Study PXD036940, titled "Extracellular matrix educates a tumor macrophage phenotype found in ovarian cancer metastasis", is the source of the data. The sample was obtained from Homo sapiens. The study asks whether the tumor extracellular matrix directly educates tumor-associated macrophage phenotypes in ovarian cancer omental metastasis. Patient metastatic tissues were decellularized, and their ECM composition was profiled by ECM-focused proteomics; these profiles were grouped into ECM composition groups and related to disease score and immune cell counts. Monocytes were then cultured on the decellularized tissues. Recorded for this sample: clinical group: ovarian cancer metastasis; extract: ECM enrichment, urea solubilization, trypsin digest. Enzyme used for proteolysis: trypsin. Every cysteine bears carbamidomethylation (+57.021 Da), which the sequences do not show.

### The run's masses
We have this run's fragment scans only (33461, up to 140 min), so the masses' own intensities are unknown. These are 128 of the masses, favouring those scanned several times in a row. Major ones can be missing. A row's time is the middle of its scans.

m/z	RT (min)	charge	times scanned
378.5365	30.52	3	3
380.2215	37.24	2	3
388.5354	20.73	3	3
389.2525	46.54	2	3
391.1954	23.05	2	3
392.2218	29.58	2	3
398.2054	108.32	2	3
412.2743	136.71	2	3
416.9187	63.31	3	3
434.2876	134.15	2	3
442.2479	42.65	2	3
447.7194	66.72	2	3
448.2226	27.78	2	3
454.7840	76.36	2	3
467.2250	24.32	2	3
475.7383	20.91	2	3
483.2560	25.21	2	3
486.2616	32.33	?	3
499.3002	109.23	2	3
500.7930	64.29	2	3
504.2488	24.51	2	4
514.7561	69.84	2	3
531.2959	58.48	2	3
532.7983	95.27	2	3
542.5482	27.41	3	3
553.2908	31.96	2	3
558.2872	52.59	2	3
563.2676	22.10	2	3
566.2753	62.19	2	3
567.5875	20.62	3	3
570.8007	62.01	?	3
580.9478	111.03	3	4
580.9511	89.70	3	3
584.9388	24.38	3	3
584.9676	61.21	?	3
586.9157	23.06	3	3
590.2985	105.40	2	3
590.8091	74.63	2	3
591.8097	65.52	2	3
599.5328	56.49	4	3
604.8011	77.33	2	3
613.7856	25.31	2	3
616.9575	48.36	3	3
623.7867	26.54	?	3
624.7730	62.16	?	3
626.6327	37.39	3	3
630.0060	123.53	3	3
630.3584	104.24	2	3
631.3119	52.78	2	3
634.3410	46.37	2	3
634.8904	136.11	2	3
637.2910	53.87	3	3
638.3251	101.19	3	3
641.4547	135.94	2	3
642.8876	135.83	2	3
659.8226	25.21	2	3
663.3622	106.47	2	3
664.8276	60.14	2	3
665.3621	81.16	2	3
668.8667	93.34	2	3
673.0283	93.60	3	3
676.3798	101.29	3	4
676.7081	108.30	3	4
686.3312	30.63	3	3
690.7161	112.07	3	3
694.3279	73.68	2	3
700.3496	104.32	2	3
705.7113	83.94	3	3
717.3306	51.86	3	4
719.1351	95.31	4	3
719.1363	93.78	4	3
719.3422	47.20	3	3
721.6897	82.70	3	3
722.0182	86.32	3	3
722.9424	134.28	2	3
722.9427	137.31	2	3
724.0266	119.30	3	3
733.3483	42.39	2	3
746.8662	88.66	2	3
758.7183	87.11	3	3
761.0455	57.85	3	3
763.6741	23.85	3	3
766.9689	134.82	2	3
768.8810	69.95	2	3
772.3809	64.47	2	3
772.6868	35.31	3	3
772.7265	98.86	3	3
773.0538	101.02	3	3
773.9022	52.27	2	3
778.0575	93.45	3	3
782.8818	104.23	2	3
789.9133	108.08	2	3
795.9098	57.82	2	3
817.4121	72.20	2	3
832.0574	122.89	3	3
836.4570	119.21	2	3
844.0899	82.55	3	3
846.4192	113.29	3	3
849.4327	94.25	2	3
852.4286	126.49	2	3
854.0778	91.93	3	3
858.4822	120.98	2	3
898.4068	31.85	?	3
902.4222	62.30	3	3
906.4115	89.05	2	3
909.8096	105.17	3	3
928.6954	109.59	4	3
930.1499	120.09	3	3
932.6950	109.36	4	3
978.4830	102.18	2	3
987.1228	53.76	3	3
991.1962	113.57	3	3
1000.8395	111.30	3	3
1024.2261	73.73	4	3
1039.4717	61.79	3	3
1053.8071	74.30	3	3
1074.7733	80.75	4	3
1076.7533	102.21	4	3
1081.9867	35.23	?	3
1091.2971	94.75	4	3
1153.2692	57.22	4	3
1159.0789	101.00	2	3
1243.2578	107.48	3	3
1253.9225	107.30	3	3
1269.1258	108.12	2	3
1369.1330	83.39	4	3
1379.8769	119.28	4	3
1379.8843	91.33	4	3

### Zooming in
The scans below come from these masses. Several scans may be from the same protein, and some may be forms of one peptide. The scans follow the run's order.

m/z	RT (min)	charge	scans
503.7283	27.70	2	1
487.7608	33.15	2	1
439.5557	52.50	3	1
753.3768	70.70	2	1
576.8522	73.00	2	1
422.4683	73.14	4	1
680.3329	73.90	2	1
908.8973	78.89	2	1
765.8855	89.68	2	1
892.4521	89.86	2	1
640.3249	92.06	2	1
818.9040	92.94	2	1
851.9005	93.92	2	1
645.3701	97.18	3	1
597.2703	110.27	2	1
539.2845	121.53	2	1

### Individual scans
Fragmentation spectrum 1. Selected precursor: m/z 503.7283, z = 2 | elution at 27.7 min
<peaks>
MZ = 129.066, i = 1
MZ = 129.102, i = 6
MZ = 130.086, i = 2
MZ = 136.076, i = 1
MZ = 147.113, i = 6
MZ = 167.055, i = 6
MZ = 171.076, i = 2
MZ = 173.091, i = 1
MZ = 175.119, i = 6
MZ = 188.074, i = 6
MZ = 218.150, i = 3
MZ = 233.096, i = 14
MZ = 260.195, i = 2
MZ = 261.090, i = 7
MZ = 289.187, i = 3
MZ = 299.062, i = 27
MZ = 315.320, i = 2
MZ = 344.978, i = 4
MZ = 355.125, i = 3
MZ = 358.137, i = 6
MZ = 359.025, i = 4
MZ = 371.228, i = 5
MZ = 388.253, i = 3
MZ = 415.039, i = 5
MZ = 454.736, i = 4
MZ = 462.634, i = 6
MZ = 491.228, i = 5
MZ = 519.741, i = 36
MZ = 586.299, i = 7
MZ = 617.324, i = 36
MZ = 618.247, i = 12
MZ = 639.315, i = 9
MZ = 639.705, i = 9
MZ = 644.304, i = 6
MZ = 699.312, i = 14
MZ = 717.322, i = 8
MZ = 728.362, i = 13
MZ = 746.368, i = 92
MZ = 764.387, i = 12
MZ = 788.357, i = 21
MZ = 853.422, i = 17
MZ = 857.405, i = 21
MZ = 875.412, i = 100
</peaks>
Assignment: MEENDQLK 99%
Protein: B-cell receptor-associated protein 31 (BCAP31, P51572)
Peaks accounted for:
875.41 y7+
746.37 y6+
617.32 y5+
857.41 y7-H2O+
233.10 a2+
728.36 y6-H2O+
261.09 b2+
358.14 int(NDQ)
129.10 y1-H2O+
147.11 y1+
371.23 y3-NH3+
388.25 y3+
130.09 y1-NH3+
260.20 y2+

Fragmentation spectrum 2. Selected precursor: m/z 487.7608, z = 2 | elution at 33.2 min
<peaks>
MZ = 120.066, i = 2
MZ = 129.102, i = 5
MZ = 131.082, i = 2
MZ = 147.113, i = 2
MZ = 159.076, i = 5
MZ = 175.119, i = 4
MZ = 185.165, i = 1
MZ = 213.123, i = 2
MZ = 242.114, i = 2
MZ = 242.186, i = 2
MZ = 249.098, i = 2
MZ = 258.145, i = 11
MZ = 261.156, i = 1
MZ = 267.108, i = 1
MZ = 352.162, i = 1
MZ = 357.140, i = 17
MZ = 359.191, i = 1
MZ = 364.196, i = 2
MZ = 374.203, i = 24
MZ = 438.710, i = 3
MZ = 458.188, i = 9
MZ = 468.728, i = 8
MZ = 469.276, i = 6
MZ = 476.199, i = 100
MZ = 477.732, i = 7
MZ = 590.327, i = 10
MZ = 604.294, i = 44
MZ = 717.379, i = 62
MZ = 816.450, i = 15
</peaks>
Assignment: TGVLKPGSDT 99%
Protein: Chymase (CMA1, P23946)
Peaks accounted for:
476.20 y5+
717.38 y7+
604.29 y6+
357.14 int(PGSD)
816.45 y8+
258.15 b3+
458.19 y5-H2O+
159.08 b2+
242.19 int(LK)
131.08 a2+
242.11 int(PGS)
120.07 y1+
359.19 y7++

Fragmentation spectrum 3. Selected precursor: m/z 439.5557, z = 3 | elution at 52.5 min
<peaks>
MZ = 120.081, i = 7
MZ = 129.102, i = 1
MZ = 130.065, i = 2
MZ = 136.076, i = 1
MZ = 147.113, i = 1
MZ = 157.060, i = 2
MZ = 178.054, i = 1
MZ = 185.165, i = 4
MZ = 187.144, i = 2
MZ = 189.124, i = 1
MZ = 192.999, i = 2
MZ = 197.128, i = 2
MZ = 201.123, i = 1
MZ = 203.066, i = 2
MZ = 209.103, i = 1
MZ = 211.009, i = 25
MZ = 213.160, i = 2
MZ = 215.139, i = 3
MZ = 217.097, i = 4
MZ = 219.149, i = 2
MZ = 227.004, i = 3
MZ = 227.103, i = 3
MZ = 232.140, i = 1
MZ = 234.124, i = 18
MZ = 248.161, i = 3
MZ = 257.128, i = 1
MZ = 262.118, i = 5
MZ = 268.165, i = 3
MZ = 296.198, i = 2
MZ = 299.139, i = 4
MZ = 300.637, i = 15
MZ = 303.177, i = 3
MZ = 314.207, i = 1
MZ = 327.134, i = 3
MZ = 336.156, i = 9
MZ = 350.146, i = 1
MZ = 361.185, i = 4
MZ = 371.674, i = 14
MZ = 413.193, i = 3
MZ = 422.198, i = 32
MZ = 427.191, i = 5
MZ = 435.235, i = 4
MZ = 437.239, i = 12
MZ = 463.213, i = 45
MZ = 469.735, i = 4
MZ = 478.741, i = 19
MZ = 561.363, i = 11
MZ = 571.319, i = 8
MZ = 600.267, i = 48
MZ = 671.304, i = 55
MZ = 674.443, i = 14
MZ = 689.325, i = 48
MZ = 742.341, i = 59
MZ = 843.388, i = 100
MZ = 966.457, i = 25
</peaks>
Assignment: NFVLTAAHCAGR 99%
Protein: Chymase (CMA1, P23946)
Peaks accounted for:
843.39 y8+
742.34 y7+
671.30 y6+
600.27 y5+
422.20 y8++
478.74 y9++
234.12 a2+
300.64 y5++
371.67 y7++
336.16 y6++
120.08 immonium F
262.12 b2+
185.17 int(VL-CO)
361.19 b3+
469.74 y9-H2O++
215.14 int(LT)
413.19 y8-H2O++
303.18 y3+
213.16 int(VL)
187.14 int(LT-CO)
296.20 int(VLT-H2O)
197.13 int(LT-H2O)
314.21 int(VLT)
209.10 int(AH)
232.14 y2+

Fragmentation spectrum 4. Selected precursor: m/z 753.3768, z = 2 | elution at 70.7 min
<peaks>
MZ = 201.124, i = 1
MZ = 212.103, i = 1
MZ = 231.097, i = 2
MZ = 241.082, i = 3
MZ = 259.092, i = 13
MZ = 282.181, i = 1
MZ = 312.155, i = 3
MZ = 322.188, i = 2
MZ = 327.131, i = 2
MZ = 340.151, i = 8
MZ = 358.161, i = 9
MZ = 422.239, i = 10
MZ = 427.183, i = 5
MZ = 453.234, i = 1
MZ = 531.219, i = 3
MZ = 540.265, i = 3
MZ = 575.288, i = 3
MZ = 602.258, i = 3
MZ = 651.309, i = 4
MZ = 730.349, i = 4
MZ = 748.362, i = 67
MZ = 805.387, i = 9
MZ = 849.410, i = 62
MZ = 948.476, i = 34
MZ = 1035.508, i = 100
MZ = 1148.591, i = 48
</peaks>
Assignment: EEVLSVTPNDGFAK 99%
Protein: Aspartyl/asparaginyl beta-hydroxylase (ASPH, Q12797)
Peaks accounted for:
1035.51 y10+
748.36 y7+
849.41 y8+
1148.59 y11+
948.48 y9+
259.09 b2+
422.24 y4+
358.16 b3+
340.15 b3-H2O+
730.35 y7-H2O+
651.31 y6+
602.26 int(PNDGFA)
540.27 b5-H2O+
241.08 b2-H2O+
531.22 int(PNDGF)
231.10 a2+
327.13 int(PND)
212.10 int(PN)
453.23 b4-H2O+
201.12 y2-NH3+

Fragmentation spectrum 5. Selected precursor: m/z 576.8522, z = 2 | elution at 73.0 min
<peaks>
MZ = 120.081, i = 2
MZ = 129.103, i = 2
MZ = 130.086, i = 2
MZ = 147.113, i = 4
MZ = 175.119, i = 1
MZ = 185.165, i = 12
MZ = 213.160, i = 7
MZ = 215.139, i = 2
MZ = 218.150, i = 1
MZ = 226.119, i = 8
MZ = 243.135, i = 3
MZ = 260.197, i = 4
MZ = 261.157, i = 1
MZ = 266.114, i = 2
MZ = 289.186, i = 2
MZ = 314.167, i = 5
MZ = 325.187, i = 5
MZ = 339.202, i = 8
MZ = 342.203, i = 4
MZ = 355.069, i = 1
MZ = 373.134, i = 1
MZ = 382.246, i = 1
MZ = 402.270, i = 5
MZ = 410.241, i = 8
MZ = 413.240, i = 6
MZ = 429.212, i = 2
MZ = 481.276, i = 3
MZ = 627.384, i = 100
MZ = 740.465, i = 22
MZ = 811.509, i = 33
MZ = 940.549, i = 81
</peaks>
Assignment: VLEALPQIAAK 99%
Protein: Flotillin-2 (FLOT2, Q14254)
Peaks accounted for:
627.38 y6+
940.55 y9+
811.51 y8+
740.47 y7+
185.17 a2+
339.20 int(LPQ)
410.24 int(ALPQ)
226.12 int(PQ)
213.16 b2+
413.24 b4+
402.27 y4+
342.20 b3+
147.11 y1+
481.28 int(PQIAA)
243.14 int(LE)
129.10 y1-H2O+
289.19 y3+
215.14 int(LE-CO)
130.09 y1-NH3+
218.15 y2+

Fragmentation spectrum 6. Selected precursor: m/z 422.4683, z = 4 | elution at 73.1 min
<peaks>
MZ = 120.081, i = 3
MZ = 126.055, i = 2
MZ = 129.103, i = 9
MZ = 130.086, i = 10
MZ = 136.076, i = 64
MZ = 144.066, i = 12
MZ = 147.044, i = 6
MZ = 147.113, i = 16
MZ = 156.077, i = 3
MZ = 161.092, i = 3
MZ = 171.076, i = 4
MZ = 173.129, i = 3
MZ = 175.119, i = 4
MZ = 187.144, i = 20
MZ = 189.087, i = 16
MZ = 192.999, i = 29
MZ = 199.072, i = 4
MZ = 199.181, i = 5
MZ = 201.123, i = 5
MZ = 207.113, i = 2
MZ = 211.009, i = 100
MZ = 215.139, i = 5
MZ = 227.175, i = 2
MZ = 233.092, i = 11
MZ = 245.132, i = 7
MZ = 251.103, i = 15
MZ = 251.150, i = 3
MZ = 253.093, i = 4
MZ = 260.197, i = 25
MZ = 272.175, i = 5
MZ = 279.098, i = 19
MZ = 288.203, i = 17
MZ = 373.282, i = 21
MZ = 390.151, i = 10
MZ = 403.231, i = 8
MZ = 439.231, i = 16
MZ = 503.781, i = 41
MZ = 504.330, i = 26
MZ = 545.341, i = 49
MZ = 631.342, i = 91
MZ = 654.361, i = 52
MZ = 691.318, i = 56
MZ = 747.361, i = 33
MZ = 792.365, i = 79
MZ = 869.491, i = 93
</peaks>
Assignment: YN[+0.9840]TSTLHHDIMLLK 90%
Protein: Chymase (CMA1, P23946)
Peaks accounted for:
869.49 y7+
136.08 immonium Y
654.36 y11++
503.78 y8++
260.20 y2+
373.28 y3+
187.14 y3++
279.10 b2+
147.11 y1+
439.23 int(STLH)
251.10 a2+
390.15 int(HHD)
130.09 y1-NH3+
129.10 y1-H2O+

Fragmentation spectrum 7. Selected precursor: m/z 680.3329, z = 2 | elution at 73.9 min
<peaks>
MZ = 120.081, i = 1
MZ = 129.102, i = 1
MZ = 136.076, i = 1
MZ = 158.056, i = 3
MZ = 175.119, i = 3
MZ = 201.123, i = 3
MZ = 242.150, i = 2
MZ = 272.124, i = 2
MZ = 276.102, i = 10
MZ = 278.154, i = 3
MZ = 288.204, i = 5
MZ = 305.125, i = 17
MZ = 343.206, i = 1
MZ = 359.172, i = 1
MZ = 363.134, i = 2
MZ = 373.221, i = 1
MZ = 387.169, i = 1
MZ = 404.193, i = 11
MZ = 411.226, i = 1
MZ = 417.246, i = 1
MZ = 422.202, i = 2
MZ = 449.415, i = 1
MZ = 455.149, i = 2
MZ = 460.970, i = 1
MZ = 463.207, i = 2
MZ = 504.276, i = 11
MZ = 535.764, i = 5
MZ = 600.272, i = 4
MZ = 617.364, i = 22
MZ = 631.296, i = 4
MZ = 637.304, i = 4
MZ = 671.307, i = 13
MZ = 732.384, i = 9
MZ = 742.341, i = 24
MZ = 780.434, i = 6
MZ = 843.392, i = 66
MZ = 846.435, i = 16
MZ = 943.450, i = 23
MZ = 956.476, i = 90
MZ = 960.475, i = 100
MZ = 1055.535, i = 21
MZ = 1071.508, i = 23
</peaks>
Compared with scan 3, the neutral mass is about 43.01 Da heavier. Recurring here: scan 3's y5+, y6+, y7+, y8+ and y8++. Shifted by that mass: scan 3's b2+ to 305.13, b3+ to 404.19.
Assignment: [+43.0058]-NFVLTAAHCAGR 80%
Protein: Chymase (CMA1, P23946), if the peptide is right
Peaks accounted for:
956.48 y9+
843.39 y8+
742.34 y7+
1055.54 y10+
305.13 b2+
671.31 y6+
404.19 b3+
600.27 y5+
158.06 b1+
175.12 y1+
422.20 y8++
463.21 y4+
387.17 b3-NH3+
120.08 immonium F

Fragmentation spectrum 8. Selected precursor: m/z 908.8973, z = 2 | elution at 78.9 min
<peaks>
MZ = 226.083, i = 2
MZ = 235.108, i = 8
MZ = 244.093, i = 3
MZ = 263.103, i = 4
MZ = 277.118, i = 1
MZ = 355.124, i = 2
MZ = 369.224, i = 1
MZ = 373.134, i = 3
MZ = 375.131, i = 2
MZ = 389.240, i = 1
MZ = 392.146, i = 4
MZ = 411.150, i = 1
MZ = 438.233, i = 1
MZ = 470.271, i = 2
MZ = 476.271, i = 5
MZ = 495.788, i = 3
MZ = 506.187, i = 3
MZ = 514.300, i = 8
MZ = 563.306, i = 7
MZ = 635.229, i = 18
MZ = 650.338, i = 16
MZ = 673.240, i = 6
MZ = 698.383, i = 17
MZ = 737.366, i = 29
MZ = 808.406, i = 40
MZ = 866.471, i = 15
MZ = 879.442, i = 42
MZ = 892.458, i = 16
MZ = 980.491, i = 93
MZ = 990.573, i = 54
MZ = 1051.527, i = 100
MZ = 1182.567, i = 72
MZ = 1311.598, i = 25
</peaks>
Assignment: DFENEMATAASSSSLEK 99%
Protein: Actin, alpha cardiac muscle 1 (ACTC1, P68032) (or a close relative)
Peaks accounted for:
1051.53 y11+
980.49 y10+
1182.57 y12+
879.44 y9+
808.41 y8+
737.37 y7+
1311.60 y13+
635.23 b5+
650.34 y6+
235.11 a2+
563.31 y5+
476.27 y4+
392.15 b3+
263.10 b2+
373.13 int(ENE)
244.09 int(EN)
506.19 b4+
375.13 int(NEM)
355.12 int(ENE-H2O)
226.08 int(EN-H2O)
277.12 int(FE)
389.24 y3+

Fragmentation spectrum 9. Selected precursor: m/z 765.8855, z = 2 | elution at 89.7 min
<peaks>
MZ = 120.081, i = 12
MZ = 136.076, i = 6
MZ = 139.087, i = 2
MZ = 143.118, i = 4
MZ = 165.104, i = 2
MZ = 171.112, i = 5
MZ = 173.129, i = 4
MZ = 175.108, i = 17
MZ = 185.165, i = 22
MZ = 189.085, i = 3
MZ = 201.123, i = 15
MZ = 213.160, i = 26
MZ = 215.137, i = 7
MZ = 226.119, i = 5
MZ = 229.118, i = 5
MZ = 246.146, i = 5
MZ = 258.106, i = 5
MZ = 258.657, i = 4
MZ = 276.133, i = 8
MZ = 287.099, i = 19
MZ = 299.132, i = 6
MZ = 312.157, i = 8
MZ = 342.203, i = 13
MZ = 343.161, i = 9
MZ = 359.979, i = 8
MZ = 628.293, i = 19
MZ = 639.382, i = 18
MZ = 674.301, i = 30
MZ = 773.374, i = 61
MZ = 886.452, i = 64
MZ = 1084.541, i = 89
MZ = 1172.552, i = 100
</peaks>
Assignment: VIESTQDLGNDLAGV 99%
Protein: Spectrin beta chain, non-erythrocytic 1 (SPTBN1, Q01082)
Peaks accounted for:
1172.55 b11+
1084.54 y11-H2O+
886.45 b8+
773.37 b7+
213.16 b2+
185.17 a2+
628.29 y7-NH3+
287.10 int(GND)
175.11 y2+
201.12 int(DL-CO)
342.20 b3+
343.16 int(NDL)
171.11 int(LG)
246.15 y3+
229.12 int(DL)
143.12 int(LG-CO)
189.09 int(ST)

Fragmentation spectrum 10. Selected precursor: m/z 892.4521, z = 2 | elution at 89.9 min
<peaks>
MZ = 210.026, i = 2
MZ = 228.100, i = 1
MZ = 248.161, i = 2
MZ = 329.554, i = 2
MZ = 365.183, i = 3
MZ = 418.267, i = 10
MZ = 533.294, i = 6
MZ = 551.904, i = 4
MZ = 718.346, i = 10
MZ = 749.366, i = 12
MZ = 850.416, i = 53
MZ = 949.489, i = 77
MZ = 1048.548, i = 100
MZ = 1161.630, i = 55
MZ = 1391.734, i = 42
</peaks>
Assignment: STGFETLVVTSEDGITK 99%
Protein: Enoyl-CoA delta isomerase 2 (ECI2, O75521)
Peaks accounted for:
1048.55 y10+
949.49 y9+
1161.63 y11+
850.42 y8+
1391.73 y13+
749.37 y7+
718.35 b7-H2O+
418.27 y4+
533.29 y5+
248.16 y2+
228.10 b3-H2O+

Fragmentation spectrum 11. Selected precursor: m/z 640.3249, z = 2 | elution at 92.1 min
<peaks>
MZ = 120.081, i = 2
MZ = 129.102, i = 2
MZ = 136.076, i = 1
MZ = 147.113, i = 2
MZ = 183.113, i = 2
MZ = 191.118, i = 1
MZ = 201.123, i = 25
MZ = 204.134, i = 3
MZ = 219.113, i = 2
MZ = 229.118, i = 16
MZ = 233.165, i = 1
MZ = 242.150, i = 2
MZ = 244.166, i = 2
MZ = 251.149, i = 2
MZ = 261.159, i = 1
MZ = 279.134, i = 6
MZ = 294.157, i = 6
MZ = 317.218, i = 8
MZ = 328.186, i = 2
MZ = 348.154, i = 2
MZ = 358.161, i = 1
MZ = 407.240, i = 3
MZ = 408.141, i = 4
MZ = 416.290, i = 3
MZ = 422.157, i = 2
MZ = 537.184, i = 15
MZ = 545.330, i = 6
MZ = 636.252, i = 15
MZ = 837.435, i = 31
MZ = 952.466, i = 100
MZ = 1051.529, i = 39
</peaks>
Assignment: DLVDYEEVLGK 99%
Protein: Aspartyl/asparaginyl beta-hydroxylase (ASPH, Q12797)
Peaks accounted for:
952.47 y8+
1051.53 y9+
837.44 y7+
201.12 a2+
229.12 b2+
537.18 int(DYEE)
317.22 y3+
545.33 y5+
408.14 int(DYE)
416.29 y4+
204.13 y2+
422.16 int(YEE)
328.19 b3+
129.10 y1-H2O+
147.11 y1+
136.08 immonium Y
358.16 int(EEV)

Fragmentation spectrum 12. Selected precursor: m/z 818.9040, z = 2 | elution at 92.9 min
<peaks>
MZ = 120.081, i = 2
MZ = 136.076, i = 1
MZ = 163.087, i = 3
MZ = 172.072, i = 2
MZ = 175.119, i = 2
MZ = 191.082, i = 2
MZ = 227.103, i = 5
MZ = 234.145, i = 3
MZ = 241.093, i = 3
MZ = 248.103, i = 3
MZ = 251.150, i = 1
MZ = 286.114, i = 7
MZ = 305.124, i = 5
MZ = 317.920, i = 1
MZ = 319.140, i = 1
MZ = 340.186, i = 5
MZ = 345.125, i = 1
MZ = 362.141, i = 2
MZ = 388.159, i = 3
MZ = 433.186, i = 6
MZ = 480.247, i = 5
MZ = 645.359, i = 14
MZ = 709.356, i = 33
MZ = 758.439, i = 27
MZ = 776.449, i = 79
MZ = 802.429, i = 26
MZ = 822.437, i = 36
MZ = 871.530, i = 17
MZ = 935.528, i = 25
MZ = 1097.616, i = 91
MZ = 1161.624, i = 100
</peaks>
Assignment: [+43.0058]-FGGGNPELLTQM[+15.9949]VSK 90%
Protein: Trifunctional enzyme subunit alpha, mitochondrial (HADHA, P40939)
Peaks accounted for:
1161.62 y10+
1097.62 y10-CH4SO+
822.44 y7+
709.36 y6+
758.44 y7-CH4SO+
935.53 y8+
871.53 y8-CH4SO+
645.36 y6-CH4SO+
286.11 int(GGGN)
227.10 int(PE)
340.19 int(PEL)
305.12 b3+
480.25 y4+
248.10 b2+
163.09 a1+
234.15 y2+
362.14 b4+
120.08 immonium F
172.07 int(GN)
191.08 b1+

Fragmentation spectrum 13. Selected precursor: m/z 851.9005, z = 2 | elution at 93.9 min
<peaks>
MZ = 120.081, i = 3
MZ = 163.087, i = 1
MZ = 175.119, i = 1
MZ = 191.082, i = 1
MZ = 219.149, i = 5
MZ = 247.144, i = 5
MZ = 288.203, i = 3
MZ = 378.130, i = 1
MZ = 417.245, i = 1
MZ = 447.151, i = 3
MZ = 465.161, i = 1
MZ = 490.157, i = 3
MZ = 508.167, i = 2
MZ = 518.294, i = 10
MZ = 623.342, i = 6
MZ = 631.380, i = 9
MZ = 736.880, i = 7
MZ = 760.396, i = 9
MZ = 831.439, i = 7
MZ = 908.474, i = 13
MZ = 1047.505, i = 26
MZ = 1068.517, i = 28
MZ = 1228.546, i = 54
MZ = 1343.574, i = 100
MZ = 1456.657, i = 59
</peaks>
Assignment: VFLDCCNYITELR 99%
Protein: Complement C3 (C3, P01024)
Peaks accounted for:
1343.57 y10+
1456.66 y11+
1228.55 y9+
1068.52 y8+
518.29 y4+
631.38 y5+
219.15 a2+
247.14 b2+
120.08 immonium F
288.20 y2+
417.25 y3+
175.12 y1+

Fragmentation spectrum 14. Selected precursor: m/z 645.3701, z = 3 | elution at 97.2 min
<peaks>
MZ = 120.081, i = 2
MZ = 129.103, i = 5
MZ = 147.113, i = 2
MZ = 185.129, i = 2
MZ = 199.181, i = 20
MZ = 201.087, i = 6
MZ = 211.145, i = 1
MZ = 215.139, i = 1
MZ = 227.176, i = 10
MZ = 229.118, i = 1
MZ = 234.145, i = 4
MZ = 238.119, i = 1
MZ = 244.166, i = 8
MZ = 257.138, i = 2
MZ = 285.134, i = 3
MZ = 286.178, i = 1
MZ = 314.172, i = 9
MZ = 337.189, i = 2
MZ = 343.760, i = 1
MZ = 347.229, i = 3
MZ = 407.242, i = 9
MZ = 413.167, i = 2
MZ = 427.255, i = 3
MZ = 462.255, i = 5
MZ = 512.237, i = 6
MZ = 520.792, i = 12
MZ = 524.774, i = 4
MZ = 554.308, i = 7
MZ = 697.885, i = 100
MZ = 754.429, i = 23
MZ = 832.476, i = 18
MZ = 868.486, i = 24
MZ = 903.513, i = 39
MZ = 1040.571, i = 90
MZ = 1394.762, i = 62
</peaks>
Assignment: LLAELPASVHALTGVDLSK 99%
Protein: Flotillin-2 (FLOT2, Q14254)
Peaks accounted for:
697.89 y14++
1040.57 y10+
1394.76 y14+
903.51 y9+
754.43 y15++
199.18 a2+
832.48 y8+
520.79 y10++
227.18 b2+
314.17 int(LAE)
201.09 int(AE)
462.26 y4+
129.10 y1-H2O+
234.15 y2+
427.26 b4+
347.23 y3+
147.11 y1+
185.13 int(LA)
215.14 int(LT)
286.18 int(ALT)
211.15 int(LP)
229.12 int(DL)

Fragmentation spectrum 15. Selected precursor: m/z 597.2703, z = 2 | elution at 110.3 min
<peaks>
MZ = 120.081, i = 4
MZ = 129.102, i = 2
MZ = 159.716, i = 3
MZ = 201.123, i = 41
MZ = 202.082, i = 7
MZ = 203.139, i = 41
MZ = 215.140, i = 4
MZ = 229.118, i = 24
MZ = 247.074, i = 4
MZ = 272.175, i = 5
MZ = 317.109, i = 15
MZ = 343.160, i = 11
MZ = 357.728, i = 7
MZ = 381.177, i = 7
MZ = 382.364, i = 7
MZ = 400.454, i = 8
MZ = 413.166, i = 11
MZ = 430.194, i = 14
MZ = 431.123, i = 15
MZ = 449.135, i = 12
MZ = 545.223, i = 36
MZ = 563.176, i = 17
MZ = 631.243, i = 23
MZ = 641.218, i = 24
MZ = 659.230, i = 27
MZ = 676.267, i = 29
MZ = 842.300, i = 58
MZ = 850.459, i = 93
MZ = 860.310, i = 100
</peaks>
Assignment: DLNSDMDSILA 99%
Protein: Trifunctional enzyme subunit alpha, mitochondrial (HADHA, P40939)
Peaks accounted for:
860.31 b8-H2O+
201.12 a2+
203.14 y2+
545.22 b5+
676.27 b6+
659.23 b6-NH3+
229.12 b2+
317.11 int(NSD)
430.19 b4+
449.14 int(SDMD)
343.16 b3+
413.17 b4-NH3+
202.08 int(NS)
247.07 int(DM)

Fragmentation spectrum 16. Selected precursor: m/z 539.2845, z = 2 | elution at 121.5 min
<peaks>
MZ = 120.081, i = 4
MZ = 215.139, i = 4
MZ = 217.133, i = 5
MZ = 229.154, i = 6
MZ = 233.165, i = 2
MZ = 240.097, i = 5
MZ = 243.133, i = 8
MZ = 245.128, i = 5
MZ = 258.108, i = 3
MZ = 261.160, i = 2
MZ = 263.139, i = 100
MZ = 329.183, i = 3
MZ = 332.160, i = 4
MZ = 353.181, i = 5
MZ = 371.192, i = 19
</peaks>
Assignment: IEQLSPFPF 45%; or LEQISPFPF 15%
The sequence fits with Ile and with Leu.
Protein: 2-oxoglutarate dehydrogenase complex component E1 (OGDH, Q02218) (or a close relative), if the peptide is right
Peaks accounted for, taking the likeliest candidate:
263.14 y2+
371.19 b3+
243.13 b2+
245.13 y2-H2O+
353.18 b3-H2O+
240.10 int(EQ-H2O)
120.08 immonium F
332.16 int(SPF)
215.14 a2+
329.18 int(QLS)
258.11 int(EQ)

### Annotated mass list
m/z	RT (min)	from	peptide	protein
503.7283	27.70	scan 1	MEENDQLK	BCAP31
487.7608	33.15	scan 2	TGVLKPGSDT	CMA1
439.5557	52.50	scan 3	NFVLTAAHCAGR	CMA1
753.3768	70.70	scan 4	EEVLSVTPNDGFAK	ASPH
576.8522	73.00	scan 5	VLEALPQIAAK	FLOT2
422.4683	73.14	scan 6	YN[+0.9840]TSTLHHDIMLLK	CMA1
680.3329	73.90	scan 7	[+43.0058]-NFVLTAAHCAGR (uncertain)	CMA1, if the peptide is right
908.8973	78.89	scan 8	DFENEMATAASSSSLEK	ACTC1 (or a close relative)
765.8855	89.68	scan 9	VIESTQDLGNDLAGV	SPTBN1
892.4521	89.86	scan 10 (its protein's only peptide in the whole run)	STGFETLVVTSEDGITK	ECI2 (rests on one peptide)
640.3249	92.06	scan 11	DLVDYEEVLGK	ASPH
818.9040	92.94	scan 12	[+43.0058]-FGGGNPELLTQM[+15.9949]VSK	HADHA
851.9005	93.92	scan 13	VFLDCCNYITELR	C3
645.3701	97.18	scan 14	LLAELPASVHALTGVDLSK	FLOT2
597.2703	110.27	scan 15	DLNSDMDSILA	HADHA
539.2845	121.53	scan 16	IEQLSPFPF (only a guess)	OGDH (or a close relative), if the peptide is right

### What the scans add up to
- Scans 2, 3 and 6: 3 peptides of Chymase (CMA1, P23946). These scans cover residues 59-70, 102-115 and 152-161 of its 247 residues. Scan 7 may belong here too.
- Scans 4 and 11: 2 peptides of Aspartyl/asparaginyl beta-hydroxylase (ASPH, Q12797). These scans cover residues 76-86 and 478-491 of its 758 residues.
- Scans 5 and 14: 2 peptides of Flotillin-2 (FLOT2, Q14254). These scans cover residues 360-370 and 398-416 of its 428 residues.
- Scans 12 and 15: 2 peptides of Trifunctional enzyme subunit alpha, mitochondrial (HADHA, P40939). These scans cover residues 611-625 and 647-657 of its 763 residues.